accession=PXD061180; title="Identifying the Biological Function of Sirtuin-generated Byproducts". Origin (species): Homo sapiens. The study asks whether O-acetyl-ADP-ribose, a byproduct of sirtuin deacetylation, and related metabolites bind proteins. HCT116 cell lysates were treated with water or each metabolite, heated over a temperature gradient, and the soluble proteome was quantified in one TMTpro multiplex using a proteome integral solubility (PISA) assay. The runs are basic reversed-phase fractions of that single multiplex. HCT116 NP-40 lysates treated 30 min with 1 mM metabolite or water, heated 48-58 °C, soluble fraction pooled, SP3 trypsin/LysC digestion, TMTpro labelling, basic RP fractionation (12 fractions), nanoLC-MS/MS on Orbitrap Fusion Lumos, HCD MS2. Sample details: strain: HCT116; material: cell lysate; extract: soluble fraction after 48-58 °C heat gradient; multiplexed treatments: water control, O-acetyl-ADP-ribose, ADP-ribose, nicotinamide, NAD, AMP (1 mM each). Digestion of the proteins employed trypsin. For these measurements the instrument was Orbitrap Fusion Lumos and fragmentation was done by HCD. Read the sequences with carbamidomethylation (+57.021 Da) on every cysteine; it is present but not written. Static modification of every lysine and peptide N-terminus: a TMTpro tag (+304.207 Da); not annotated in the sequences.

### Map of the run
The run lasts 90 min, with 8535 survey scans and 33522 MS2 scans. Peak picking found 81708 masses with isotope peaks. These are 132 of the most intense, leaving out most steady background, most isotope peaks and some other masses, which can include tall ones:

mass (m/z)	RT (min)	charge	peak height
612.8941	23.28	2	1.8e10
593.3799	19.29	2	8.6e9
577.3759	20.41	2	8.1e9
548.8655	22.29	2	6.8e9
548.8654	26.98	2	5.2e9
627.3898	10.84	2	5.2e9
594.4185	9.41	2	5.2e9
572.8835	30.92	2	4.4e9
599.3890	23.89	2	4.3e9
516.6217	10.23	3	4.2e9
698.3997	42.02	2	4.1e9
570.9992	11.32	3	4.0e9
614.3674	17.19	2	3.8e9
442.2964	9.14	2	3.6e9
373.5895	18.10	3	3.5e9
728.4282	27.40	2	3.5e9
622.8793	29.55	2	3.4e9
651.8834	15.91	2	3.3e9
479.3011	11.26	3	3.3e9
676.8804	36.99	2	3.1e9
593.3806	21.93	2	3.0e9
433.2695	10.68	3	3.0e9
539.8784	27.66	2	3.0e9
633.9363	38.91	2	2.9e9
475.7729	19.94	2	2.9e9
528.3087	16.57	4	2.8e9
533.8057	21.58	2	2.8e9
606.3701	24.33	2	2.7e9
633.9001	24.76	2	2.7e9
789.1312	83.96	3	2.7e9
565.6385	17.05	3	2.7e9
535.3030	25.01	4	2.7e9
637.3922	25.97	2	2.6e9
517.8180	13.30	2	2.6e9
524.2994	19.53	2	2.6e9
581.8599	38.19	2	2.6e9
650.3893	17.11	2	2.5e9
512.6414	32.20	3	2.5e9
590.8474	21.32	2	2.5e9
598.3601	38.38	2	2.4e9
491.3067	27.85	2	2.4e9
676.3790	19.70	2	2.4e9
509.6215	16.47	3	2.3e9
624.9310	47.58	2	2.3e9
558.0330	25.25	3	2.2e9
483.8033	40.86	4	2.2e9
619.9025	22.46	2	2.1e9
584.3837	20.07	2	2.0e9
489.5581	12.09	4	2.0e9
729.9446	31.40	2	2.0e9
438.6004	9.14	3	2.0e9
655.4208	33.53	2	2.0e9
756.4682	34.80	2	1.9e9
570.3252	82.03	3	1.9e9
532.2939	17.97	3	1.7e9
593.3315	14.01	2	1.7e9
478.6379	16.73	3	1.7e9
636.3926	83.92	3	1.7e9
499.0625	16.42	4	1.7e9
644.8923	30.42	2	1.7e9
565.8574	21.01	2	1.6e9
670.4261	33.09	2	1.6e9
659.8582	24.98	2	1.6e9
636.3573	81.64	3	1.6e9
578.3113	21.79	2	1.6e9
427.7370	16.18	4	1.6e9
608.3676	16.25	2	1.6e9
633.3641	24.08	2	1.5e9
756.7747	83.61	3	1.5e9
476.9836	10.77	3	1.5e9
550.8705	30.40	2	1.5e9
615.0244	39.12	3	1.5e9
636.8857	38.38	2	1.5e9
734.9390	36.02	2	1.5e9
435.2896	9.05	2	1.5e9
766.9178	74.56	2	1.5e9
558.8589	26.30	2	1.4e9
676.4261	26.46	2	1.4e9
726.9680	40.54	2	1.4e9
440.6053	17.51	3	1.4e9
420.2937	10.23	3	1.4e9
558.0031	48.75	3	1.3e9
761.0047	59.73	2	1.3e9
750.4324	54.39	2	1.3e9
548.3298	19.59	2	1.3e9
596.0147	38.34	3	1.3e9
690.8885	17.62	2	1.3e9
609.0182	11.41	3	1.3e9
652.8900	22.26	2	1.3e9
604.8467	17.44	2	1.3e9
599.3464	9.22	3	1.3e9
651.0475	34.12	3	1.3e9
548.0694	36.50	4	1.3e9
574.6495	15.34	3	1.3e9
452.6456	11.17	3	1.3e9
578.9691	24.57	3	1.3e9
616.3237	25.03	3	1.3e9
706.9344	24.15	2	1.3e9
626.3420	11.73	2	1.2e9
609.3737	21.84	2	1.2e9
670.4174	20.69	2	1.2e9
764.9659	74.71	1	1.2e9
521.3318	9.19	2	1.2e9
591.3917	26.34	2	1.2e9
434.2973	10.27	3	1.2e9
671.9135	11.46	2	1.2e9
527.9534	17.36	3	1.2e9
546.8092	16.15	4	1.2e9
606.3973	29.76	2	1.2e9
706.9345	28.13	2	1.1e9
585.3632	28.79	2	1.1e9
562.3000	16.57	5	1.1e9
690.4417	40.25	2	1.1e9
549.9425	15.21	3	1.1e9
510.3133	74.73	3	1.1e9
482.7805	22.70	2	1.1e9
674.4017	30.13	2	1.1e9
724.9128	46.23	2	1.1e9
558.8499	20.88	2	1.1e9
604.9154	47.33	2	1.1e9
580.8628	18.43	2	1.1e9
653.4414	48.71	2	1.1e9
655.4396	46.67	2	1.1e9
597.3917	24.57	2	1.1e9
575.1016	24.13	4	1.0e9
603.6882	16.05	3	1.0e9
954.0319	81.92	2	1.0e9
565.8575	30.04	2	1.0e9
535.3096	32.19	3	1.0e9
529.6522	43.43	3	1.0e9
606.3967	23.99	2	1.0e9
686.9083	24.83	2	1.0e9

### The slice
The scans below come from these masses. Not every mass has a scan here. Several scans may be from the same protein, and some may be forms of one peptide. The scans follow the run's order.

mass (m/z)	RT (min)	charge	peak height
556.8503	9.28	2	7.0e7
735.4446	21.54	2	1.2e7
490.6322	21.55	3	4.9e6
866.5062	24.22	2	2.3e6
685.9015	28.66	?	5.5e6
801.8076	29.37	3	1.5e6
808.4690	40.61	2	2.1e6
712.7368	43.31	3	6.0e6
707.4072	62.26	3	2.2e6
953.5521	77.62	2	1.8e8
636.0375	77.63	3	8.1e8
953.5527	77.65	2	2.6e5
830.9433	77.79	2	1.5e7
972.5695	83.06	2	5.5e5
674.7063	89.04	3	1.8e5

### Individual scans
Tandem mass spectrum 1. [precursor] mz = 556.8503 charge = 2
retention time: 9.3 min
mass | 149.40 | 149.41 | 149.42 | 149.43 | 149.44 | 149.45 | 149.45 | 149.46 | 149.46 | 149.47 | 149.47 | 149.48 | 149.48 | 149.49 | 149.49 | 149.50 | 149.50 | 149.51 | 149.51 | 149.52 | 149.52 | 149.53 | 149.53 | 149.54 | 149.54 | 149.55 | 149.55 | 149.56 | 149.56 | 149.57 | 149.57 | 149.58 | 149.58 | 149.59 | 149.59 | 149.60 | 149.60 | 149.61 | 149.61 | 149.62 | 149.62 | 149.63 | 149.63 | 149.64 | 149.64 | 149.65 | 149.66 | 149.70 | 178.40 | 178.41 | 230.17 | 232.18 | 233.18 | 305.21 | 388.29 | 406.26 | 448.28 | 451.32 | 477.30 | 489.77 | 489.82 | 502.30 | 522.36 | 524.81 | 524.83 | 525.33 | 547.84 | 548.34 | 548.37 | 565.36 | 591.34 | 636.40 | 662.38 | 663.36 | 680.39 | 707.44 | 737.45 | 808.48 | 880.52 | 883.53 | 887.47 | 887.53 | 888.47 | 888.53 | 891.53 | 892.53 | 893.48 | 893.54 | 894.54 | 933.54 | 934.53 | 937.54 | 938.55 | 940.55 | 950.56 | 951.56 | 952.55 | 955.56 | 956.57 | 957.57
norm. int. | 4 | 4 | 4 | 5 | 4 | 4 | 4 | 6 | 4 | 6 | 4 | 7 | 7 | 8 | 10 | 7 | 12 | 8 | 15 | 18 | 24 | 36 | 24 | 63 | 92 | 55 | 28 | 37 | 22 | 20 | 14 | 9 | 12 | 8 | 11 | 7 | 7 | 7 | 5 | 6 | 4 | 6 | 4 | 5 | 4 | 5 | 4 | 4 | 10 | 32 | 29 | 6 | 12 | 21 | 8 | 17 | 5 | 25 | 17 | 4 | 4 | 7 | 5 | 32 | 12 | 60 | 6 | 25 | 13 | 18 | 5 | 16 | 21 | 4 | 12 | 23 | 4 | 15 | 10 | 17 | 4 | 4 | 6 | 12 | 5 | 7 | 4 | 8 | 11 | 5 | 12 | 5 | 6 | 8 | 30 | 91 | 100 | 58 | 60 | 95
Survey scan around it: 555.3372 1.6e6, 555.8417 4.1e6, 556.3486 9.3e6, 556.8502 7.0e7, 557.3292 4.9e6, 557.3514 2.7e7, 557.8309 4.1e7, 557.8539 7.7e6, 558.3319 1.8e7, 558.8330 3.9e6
Fragment assignments: none
Peptide matches: unassigned

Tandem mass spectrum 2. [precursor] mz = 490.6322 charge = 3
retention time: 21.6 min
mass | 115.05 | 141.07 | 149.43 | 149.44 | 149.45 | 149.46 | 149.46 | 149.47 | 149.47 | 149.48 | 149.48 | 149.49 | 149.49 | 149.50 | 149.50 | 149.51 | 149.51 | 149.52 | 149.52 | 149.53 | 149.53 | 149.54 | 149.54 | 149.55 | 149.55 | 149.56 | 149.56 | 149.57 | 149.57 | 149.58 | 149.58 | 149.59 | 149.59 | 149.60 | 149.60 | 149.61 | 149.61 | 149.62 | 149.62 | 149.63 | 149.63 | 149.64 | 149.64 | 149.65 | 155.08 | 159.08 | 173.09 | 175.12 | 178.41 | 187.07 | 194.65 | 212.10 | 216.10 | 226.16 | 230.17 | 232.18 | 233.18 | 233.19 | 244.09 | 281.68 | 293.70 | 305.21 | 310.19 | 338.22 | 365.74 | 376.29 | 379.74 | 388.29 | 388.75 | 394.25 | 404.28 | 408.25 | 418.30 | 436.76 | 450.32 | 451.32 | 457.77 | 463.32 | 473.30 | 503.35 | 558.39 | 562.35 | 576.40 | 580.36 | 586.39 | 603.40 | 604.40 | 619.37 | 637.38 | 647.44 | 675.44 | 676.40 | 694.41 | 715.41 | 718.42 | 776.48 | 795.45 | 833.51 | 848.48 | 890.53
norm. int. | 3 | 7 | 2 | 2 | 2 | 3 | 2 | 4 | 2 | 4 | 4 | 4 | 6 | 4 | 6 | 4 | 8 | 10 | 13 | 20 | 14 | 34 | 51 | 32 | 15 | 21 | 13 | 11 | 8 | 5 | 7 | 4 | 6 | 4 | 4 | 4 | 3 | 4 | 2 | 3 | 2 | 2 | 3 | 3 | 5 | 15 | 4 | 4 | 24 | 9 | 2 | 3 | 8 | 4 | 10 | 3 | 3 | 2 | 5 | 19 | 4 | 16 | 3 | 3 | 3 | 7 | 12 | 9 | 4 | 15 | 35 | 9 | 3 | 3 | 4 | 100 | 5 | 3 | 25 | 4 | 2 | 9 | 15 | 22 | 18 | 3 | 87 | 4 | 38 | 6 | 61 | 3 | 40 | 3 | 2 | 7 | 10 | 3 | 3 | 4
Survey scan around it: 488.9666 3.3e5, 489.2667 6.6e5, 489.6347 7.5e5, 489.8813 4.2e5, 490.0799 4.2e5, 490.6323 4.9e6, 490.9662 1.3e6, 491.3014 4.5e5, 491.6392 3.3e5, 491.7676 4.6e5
Fragment assignments:
GG internal 115.05
TG-H2O internal 141.07
AT-H2O internal 155.08
TG internal 159.08
AT internal 173.09
GE internal 187.07
TGG internal 216.10
y1²⁺ 226.16
GGE internal 244.09
y2-H2O²⁺ 281.68
tag ion 305.21
y3-H2O²⁺ 310.19
a1 376.29
b1 404.28
y1 451.32
a2 463.32
b2-H2O 473.30
y2-H2O 562.35
a3 576.40
y2 580.36
b3-H2O 586.39
b3 604.40
y3-H2O 619.37
y3 637.38
a4 647.44
b4 675.44
y4-H2O 676.40
y4 694.41
b5 776.48
y5 795.45
b6 833.51
y6-H2O 848.48
b7 890.53
Peptide matches:
1. VSLATGGEK, very high, 99%
Source protein: Coatomer subunit epsilon (COPE, O14579)

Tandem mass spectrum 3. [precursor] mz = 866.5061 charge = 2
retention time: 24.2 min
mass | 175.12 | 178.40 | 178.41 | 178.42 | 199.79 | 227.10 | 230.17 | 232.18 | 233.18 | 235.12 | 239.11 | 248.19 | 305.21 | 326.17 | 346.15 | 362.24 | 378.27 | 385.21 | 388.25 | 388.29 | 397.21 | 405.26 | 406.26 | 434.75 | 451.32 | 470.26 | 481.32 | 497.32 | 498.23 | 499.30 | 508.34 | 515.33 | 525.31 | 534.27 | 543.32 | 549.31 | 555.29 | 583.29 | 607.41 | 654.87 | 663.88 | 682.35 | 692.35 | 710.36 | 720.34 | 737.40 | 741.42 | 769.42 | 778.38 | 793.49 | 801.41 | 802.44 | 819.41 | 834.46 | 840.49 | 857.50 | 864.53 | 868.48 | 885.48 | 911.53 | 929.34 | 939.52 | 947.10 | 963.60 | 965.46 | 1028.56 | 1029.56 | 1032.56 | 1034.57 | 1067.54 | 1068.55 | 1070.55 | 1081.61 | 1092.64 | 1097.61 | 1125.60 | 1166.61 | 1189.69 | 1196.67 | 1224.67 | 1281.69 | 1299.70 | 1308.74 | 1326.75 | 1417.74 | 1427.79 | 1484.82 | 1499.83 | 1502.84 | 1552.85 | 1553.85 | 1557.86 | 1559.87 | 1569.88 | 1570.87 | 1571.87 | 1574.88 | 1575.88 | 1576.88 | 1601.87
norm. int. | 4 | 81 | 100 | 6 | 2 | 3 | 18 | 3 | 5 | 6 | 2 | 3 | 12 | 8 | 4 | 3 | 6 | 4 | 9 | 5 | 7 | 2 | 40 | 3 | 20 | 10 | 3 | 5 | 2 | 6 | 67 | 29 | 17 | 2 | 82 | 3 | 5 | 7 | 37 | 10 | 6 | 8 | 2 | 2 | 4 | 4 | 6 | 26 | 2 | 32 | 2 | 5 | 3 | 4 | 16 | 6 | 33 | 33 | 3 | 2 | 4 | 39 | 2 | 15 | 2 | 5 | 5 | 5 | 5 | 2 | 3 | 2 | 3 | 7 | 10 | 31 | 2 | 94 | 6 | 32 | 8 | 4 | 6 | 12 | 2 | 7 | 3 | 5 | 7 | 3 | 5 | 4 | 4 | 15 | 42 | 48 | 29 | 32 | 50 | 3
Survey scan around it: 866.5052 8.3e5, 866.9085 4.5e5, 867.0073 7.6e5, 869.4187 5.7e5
Fragment assignments:
PE internal 227.10
HP internal 235.12
tag ion 305.21
PEV internal 326.17
a1 378.27
PEVA internal 397.21
b1 406.26
b5²⁺ 434.75
y1 451.32
b6²⁺ 470.26
y2 508.34
a2 515.33
b2-H2O 525.31
b2 543.32
PEVAW internal 583.29
y3 607.41
y9-H2O²⁺ 654.87
y9²⁺ 663.88
PEVAWV internal 682.35
a4 741.42
b4 769.42
y4 793.49
a5 840.49
p-H2O²⁺ 857.50
y5 864.53
b5 868.48
a6 911.53
b6 939.52
y6 963.60
y7 1092.64
a7 1097.61
b7 1125.60
y8 1189.69
a8 1196.67
b8 1224.67
b9 1281.69
y9-H2O 1308.74
y9 1326.75
Peptide matches:
1. THPEVAWVGK, very high, 99%
Source protein: Dihydrolipoyl dehydrogenase, mitochondrial (DLD, P09622)

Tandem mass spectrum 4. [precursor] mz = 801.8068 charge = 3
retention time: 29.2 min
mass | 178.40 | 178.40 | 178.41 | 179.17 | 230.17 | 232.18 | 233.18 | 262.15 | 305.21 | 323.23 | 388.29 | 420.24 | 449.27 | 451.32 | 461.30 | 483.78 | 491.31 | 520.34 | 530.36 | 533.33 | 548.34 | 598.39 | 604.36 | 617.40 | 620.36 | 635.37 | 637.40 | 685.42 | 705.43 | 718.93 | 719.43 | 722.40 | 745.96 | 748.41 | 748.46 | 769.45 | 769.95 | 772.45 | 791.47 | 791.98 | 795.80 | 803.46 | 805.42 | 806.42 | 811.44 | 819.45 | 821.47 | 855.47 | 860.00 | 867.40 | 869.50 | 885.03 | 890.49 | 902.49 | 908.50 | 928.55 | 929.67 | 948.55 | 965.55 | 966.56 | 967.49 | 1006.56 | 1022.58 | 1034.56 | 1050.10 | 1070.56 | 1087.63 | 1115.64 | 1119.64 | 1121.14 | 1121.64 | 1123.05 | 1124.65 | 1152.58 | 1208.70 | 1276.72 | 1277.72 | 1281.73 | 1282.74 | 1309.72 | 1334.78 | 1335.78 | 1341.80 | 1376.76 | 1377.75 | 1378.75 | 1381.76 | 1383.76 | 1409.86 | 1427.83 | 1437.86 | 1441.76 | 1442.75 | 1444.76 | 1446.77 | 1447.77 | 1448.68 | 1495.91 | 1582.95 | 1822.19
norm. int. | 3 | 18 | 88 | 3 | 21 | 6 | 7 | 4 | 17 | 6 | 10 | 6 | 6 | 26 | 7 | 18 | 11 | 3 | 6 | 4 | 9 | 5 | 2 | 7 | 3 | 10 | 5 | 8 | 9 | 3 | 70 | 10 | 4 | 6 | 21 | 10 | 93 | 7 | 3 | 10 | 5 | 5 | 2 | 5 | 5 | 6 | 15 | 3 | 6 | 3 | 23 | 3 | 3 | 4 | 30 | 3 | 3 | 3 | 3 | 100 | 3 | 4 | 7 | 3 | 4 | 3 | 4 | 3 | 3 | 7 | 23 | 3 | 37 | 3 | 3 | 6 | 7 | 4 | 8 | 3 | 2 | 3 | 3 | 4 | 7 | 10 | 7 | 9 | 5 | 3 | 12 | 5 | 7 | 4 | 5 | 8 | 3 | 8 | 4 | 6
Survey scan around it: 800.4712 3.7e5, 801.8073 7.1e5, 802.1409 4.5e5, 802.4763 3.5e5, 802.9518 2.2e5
Fragment assignments:
tag ion 305.21
b2 449.27
y1 451.32
y6²⁺ 483.78
a3 520.34
PK internal 530.36
b3 548.34
y2 598.39
SPK internal 617.40
b4 635.37
y3 685.42
b9²⁺ 719.43
b5 722.40
y8²⁺ 748.46
y4 772.45
y9²⁺ 791.98
p-H2O³⁺ 795.80
b6-H2O 803.46
b6 821.47
b12²⁺ 860.00
y5 869.50
y11²⁺ 885.03
b7-H2O 890.49
b7 908.50
y12²⁺ 928.55
y6-H2O 948.55
y6 966.56
a9 1409.86
b9 1437.86
y8 1495.91
y9 1582.95
Peptide matches:
1. GSVSSVSPKPPSSFK, very high, 99%
Source protein: Denticleless protein homolog (DTL, Q9NZJ0)

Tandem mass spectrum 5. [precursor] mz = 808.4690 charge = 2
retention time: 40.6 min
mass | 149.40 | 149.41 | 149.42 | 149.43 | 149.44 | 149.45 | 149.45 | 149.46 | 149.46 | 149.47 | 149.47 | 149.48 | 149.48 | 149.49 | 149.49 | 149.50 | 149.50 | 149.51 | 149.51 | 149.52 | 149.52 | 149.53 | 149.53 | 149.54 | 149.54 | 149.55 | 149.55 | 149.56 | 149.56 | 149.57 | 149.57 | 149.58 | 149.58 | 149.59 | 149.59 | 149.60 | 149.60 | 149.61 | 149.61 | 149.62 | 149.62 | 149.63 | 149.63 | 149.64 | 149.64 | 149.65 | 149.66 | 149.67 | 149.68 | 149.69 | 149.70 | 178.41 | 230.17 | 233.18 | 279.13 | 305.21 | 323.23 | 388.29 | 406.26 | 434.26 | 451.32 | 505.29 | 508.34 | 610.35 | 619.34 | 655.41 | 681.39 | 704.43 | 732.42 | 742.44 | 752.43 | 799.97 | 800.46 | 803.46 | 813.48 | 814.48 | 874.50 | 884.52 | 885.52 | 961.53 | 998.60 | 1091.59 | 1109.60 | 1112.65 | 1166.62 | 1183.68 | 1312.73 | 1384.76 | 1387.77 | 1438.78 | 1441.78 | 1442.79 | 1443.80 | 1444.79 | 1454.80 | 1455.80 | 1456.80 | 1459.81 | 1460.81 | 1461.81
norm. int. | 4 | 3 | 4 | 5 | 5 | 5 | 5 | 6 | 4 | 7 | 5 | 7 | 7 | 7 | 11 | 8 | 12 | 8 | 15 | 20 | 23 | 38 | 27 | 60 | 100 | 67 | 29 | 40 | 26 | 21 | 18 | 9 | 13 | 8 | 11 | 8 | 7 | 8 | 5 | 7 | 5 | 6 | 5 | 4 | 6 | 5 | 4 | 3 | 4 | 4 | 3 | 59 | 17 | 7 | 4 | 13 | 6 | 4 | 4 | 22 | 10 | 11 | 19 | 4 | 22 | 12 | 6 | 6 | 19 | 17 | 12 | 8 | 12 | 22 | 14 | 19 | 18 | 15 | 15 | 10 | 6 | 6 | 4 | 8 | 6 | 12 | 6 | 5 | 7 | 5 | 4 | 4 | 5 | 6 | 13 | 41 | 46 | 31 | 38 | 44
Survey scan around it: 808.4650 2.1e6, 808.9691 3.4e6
Fragment assignments:
tag ion 305.21
a1 406.26
b1 434.26
y1 451.32
b2 505.29
y2 508.34
b3 619.34
y3 655.41
a4 704.43
b4 732.42
y4 742.44
b5 803.46
y5 813.48
b6 874.50
y6 884.52
y6 M+1 885.52
b7 961.53
Peptide matches:
1. EANLAASFGK, very high, 99%
Source protein: Dihydrolipoyl dehydrogenase, mitochondrial (DLD, P09622)

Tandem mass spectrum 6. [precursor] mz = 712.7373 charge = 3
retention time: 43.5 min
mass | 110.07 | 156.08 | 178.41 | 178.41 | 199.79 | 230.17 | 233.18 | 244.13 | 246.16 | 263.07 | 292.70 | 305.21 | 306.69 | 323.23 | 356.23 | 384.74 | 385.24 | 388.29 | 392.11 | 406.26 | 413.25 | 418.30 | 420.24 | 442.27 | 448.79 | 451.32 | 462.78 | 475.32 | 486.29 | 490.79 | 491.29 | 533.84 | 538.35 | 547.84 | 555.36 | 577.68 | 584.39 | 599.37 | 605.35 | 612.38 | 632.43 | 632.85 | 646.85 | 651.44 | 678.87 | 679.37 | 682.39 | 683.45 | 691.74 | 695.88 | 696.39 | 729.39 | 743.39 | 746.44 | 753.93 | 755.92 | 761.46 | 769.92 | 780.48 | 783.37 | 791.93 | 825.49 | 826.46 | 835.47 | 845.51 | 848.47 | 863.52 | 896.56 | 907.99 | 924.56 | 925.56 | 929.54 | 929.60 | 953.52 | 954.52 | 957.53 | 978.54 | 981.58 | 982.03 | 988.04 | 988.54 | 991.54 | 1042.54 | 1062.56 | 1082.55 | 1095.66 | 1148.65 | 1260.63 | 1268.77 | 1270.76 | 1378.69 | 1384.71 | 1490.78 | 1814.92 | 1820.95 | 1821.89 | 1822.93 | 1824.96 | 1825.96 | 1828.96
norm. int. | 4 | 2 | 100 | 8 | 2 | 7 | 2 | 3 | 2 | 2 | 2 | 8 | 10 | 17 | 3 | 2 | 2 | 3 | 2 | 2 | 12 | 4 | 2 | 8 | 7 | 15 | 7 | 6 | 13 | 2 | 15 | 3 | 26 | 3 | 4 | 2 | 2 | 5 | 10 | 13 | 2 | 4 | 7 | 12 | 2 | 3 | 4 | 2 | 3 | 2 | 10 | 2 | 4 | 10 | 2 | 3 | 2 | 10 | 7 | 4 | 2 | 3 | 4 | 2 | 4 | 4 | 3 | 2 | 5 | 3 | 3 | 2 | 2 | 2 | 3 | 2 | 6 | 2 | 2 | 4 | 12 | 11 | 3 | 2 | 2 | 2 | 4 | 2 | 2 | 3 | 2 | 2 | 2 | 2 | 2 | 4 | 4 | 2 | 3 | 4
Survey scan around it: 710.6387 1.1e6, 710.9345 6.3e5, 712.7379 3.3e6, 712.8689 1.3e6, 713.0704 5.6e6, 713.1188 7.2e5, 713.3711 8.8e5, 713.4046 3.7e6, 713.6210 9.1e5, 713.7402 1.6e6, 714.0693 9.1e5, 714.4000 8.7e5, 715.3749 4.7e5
Fragment assignments:
imm. H 110.07
tag ion 305.21
b3²⁺ 306.69
b4²⁺ 356.23
b5²⁺ 384.74
DM(+15.99)E internal 392.11
b6²⁺ 413.25
b1 418.30
y1 451.32
b7²⁺ 462.78
b2 475.32
b8²⁺ 491.29
y2 538.35
b9²⁺ 547.84
a3 584.39
b10²⁺ 605.35
b3 612.38
y3 651.44
b11²⁺ 678.87
b11²⁺ M+1 679.37
b12²⁺ 743.39
y4 780.48
b6 825.49
y5-CH4SO 863.52
b7 924.56
y6-CH4SO 978.54
b8 981.58
y6 1042.54
y8-CH4SO 1148.65
Peptide matches:
1. LGHVGGVGIDM(+15.99)EISK, very high, 99%
Source protein: Dihydrolipoyl dehydrogenase, mitochondrial (DLD, P09622)

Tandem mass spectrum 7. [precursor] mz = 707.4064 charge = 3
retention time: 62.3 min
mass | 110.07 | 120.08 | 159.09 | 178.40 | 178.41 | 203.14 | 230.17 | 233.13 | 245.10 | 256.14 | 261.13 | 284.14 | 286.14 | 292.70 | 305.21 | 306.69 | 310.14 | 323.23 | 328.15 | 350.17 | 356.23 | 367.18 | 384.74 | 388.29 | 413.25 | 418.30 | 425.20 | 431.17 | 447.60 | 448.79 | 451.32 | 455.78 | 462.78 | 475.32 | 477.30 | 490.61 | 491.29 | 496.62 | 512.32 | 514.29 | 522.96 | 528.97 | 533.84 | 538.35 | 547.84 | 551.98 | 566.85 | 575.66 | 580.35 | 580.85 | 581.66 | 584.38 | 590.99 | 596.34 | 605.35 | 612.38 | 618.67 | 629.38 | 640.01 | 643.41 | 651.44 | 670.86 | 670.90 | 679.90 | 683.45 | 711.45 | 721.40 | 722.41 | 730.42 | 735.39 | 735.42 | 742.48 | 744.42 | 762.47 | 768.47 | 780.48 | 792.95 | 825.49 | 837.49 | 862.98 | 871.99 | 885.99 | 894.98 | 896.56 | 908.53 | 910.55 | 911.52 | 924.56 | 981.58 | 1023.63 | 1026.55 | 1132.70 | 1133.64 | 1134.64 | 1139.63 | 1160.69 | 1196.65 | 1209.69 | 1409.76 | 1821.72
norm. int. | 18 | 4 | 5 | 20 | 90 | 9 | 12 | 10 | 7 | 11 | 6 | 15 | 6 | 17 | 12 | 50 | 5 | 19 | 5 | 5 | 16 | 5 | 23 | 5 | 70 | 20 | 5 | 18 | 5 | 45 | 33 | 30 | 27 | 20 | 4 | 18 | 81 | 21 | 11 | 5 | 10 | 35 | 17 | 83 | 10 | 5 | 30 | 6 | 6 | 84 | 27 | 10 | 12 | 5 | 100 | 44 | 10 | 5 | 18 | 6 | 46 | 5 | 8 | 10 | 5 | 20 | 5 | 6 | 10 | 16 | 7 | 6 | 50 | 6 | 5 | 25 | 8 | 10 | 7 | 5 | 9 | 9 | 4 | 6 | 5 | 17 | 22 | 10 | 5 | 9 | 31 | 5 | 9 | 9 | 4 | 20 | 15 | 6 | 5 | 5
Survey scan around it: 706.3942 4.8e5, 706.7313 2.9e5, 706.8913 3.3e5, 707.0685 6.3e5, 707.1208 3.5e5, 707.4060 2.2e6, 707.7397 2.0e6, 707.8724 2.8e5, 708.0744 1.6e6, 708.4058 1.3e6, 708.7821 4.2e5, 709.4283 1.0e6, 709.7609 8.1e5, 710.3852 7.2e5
Compared with scan 6, the neutral mass is about 15.99 Da lighter. Shared peaks include that scan's b8, b8²⁺, b9²⁺, b10²⁺, y1, y2, y3 and y4. Moved by the same mass, divided by the ion's charge: that scan's b11²⁺ to 670.86, b12²⁺ to 735.39, y6 to 1026.55.
Fragment assignments:
imm. H 110.07
GID internal 286.14
tag ion 305.21
b3²⁺ 306.69
b4²⁺ 356.23
b5²⁺ 384.74
b6²⁺ 413.25
b1 418.30
y1 451.32
b7²⁺ 462.78
b2 475.32
b8²⁺ 491.29
y2 538.35
b9²⁺ 547.84
a3 584.38
b10-H2O²⁺ 596.34
b10²⁺ 605.35
b3 612.38
y3 651.44
b11²⁺ 670.86
a4 683.45
b4 711.45
b12²⁺ 735.39
y4-H2O 762.47
b5 768.47
y4 780.48
b6 825.49
a7 896.56
y5 911.52
b7 924.56
b8 981.58
y6 1026.55
y7 1139.63
y8 1196.65
b10 1209.69
y11 1409.76
Peptide matches:
1. LGHVGGVGIDMEISK, very high, 99%
Source protein: Dihydrolipoyl dehydrogenase, mitochondrial (DLD, P09622)

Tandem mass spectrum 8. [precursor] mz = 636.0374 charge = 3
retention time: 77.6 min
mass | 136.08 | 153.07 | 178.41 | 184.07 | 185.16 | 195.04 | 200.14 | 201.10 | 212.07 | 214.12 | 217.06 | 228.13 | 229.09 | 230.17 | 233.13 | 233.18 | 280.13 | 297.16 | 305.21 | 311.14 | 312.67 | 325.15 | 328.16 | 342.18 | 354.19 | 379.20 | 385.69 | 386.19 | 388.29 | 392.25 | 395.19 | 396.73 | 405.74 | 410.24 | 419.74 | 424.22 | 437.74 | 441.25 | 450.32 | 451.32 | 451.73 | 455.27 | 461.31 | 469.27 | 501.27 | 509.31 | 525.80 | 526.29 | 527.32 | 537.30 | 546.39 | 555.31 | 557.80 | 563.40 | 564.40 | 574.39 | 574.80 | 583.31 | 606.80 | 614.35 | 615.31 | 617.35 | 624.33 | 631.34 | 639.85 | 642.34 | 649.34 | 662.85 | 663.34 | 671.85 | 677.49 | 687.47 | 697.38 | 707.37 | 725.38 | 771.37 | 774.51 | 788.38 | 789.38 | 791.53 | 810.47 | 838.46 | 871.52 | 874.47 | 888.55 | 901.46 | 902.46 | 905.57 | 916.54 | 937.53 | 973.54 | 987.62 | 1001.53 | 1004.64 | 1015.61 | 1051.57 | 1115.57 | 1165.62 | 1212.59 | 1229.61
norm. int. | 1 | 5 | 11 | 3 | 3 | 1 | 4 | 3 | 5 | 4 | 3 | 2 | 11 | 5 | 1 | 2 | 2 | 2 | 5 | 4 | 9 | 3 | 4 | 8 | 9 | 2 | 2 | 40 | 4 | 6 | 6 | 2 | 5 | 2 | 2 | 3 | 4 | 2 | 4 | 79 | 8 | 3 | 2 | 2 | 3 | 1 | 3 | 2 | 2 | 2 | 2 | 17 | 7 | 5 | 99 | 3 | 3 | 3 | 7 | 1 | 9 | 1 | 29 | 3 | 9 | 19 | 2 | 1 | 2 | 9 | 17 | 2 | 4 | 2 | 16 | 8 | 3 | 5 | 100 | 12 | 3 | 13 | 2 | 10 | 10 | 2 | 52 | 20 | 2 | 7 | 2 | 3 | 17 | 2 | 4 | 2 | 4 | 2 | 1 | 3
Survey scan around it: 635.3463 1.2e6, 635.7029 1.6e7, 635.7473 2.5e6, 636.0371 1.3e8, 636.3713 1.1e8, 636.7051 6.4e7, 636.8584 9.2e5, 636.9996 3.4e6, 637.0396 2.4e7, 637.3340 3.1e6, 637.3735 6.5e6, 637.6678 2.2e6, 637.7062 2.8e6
Fragment assignments:
imm. Y 136.08
NL-CO internal 200.14
NN-CO internal 201.10
VN internal 214.12
NL internal 228.13
NN internal 229.09
tag ion 305.21
VNN internal 328.16
NNL internal 342.18
b1 392.25
IVNN internal 441.25
y1 451.32
a2 527.32
b2-H2O 537.30
y2-H2O 546.39
b2 555.31
y2 564.40
a3 614.35
b3-H2O 624.33
b3 642.34
y3 677.49
b4-CH4SO 725.38
b4-H2O 771.37
y4-NH3 774.51
b4 789.38
y4 791.53
b5-CH4SO 838.46
a5 874.47
y5-NH3 888.55
b5 902.46
y5 905.57
b6-CH4SO 937.53
a6 973.54
y6-NH3 987.62
b6 1001.53
y6 1004.64
b7-CH4SO 1051.57
b7 1115.57
b8-CH4SO 1165.62
b8-NH3 1212.59
b8 1229.61
Peptide matches:
1. SYSM(+15.99)IVNNLLK, very high, 99%
Source protein: Calcyclin-binding protein (CACYBP, Q9HB71)

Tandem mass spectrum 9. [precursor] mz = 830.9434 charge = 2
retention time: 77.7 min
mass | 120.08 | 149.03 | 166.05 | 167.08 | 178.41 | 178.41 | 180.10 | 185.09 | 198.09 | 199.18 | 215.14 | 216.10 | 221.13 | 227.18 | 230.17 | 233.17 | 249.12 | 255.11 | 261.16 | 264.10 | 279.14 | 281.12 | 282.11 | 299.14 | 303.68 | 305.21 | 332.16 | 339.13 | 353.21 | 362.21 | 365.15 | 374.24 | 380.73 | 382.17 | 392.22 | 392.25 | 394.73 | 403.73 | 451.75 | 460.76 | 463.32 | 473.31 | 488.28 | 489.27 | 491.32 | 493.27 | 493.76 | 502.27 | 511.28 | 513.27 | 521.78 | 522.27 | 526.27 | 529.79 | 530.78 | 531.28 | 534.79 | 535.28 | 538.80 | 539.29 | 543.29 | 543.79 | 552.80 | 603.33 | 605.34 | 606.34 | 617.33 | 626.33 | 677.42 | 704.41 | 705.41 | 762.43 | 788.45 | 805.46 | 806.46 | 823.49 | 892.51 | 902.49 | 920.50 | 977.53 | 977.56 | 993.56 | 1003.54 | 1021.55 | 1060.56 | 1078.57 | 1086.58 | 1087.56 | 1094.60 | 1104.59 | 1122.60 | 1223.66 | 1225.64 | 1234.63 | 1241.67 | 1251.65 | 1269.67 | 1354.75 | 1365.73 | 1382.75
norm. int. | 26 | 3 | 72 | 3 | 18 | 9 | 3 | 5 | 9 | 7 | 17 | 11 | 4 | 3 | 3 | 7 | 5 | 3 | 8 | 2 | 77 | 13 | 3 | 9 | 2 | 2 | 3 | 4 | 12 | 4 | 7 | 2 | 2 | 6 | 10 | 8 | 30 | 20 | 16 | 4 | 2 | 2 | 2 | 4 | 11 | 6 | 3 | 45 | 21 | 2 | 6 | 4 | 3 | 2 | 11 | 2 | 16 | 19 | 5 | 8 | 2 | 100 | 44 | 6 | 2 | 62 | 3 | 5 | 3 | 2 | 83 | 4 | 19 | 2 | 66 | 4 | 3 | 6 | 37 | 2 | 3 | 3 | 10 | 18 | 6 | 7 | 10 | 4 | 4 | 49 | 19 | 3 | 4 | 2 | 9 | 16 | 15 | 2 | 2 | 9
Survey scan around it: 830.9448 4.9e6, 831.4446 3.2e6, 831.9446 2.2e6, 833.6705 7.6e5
Fragment assignments:
imm. F 120.08
y1 166.05
TN-H2O internal 198.09
LL-CO internal 199.18
y2-CH4SO 215.14
TN internal 216.10
TF-CO internal 221.13
LL internal 227.18
FL-CO internal 233.17
TF internal 249.12
FL internal 261.16
y2 279.14
tag ion 305.21
TFL internal 362.21
FLL internal 374.24
y3 392.22
b1 392.25
a2 463.32
b2-H2O 473.31
b2 491.32
y4 539.29
b3 606.34
a4 677.42
b4 705.41
b5-H2O 788.45
b5 806.46
a6 892.51
b6-H2O 902.49
b6 920.50
a7 993.56
b7-H2O 1003.54
b7 1021.55
a8 1094.60
b8-H2O 1104.59
b8 1122.60
a9 1241.67
b9-H2O 1251.65
b9 1269.67
a10 1354.75
b10-NH3 1365.73
b10 1382.75
Peptide matches:
1. SVDVTNTTFLLM(+15.99), very high, 99%
Source protein: Coatomer subunit epsilon (COPE, O14579)

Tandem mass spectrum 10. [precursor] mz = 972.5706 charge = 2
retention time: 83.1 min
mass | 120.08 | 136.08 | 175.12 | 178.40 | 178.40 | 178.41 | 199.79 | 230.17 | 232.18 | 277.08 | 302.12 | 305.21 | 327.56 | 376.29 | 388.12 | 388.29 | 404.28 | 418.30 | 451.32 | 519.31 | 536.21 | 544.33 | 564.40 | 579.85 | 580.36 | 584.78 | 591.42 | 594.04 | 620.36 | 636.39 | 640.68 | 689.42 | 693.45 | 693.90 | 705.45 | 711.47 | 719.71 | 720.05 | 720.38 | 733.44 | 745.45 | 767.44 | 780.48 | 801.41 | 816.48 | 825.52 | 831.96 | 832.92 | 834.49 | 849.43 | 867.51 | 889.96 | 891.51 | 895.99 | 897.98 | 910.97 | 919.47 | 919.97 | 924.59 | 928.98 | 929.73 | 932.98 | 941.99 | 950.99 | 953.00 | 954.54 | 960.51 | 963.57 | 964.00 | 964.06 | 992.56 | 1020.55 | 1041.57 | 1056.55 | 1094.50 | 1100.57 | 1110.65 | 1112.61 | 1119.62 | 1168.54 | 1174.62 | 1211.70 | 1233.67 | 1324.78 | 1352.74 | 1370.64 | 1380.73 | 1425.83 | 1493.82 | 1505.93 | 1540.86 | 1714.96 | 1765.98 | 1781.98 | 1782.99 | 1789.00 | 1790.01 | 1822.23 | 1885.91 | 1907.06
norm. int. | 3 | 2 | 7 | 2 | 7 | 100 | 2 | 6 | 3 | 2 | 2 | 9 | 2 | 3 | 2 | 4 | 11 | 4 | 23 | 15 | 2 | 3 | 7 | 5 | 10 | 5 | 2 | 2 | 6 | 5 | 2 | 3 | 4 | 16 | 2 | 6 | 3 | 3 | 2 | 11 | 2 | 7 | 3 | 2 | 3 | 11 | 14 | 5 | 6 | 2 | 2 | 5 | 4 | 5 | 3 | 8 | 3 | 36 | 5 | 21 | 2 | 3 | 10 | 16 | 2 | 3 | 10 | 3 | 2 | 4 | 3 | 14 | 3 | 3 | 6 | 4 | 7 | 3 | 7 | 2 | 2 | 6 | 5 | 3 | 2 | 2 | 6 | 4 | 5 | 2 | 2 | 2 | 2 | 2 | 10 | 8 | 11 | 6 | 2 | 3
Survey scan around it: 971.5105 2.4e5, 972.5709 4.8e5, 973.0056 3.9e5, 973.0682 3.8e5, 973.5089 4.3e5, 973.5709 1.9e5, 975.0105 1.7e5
Fragment assignments:
imm. F 120.08
tag ion 305.21
a1 376.29
b1 404.28
y1 451.32
b2 519.31
y2 564.40
b3 620.36
a4 705.45
y3 711.47
b4 733.44
b5-H2O 816.48
y4 825.52
b5 834.49
b6 891.51
y5 924.59
p-H2O²⁺ 963.57
p-NH3²⁺ 964.06
a7 992.56
b7 1020.55
y7 1110.65
b8 1119.62
y8 1211.70
b9 1233.67
y9 1324.78
a10 1352.74
b10 1380.73
y10 1425.83
b11 1493.82
y11 1540.86
Peptide matches:
1. VDTLTGEVNFLK, very high, 99%
Source protein: Keratin, type II cytoskeletal 1b (KRT77, Q7Z794) (or a close relative), a common contaminant

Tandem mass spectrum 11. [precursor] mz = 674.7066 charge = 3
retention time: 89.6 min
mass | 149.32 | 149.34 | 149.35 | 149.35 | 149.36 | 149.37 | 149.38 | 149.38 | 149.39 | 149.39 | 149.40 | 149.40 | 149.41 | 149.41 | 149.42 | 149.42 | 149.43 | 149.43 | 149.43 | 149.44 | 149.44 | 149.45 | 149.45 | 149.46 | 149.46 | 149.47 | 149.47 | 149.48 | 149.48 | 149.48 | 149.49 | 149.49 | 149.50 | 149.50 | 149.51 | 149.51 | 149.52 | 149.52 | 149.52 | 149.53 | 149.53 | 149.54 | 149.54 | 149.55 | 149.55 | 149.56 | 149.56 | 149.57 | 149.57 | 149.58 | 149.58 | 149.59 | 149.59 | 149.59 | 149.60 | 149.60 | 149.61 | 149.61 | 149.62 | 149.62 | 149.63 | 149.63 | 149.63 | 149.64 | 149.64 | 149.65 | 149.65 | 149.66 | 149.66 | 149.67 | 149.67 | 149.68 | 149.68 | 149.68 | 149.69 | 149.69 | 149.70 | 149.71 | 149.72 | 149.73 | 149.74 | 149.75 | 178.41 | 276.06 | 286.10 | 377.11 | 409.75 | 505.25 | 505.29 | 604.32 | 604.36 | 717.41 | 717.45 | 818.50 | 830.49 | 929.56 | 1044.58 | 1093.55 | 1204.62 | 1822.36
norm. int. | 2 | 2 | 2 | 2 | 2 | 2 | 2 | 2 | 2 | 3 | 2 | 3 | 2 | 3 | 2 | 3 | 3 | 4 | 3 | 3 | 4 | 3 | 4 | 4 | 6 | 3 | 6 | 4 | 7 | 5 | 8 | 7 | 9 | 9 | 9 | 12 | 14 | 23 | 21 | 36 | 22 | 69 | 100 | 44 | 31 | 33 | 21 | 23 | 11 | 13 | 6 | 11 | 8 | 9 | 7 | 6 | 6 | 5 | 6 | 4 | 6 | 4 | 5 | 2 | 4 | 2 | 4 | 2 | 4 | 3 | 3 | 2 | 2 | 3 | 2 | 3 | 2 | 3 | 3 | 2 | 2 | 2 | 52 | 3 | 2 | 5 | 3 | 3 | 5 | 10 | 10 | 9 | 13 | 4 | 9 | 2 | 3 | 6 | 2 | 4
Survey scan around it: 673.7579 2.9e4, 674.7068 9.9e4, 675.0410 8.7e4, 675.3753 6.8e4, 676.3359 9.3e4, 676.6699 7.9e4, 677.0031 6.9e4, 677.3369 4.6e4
Fragment assignments:
y4 505.25
b2 505.29
y5 604.32
b3 604.36
y6 717.41
b4 717.45
b5 818.50
y7 830.49
y8 929.56
y9 1044.58
b7 1093.55
y10 1204.62
Peptide matches:
1. AEVITCDVLLVCIGR, high, 90%
Source protein: Dihydrolipoyl dehydrogenase, mitochondrial (DLD, P09622)

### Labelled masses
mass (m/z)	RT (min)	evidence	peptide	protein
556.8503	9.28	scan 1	unknown	-
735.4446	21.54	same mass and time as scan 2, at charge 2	VSLATGGEK	COPE
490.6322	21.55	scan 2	VSLATGGEK	COPE
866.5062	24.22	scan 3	THPEVAWVGK	DLD
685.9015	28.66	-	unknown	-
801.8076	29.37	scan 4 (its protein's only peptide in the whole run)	GSVSSVSPKPPSSFK	DTL (rests on one peptide)
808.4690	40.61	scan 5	EANLAASFGK	DLD
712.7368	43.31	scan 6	LGHVGGVGIDM(+15.99)EISK	DLD
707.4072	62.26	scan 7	LGHVGGVGIDMEISK	DLD
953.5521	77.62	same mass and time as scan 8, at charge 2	SYSM(+15.99)IVNNLLK	CACYBP
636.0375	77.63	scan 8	SYSM(+15.99)IVNNLLK	CACYBP
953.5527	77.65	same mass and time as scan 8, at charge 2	SYSM(+15.99)IVNNLLK	CACYBP
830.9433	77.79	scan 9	SVDVTNTTFLLM(+15.99)	COPE
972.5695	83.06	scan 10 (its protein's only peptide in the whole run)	VDTLTGEVNFLK	KRT77 (or a close relative), a contaminant (rests on one peptide)
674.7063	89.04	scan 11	AEVITCDVLLVCIGR	DLD

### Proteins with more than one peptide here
- Scans 2 and 9: 2 peptides of Coatomer subunit epsilon (COPE, O14579). These scans cover residues 111-122 and 189-197 of its 308 residues.
- Scans 3, 5, 6, 7 and 11: 4 peptides of Dihydrolipoyl dehydrogenase, mitochondrial (DLD, P09622). These scans cover residues 245-259, 301-315, 395-404 and 496-505 of its 509 residues.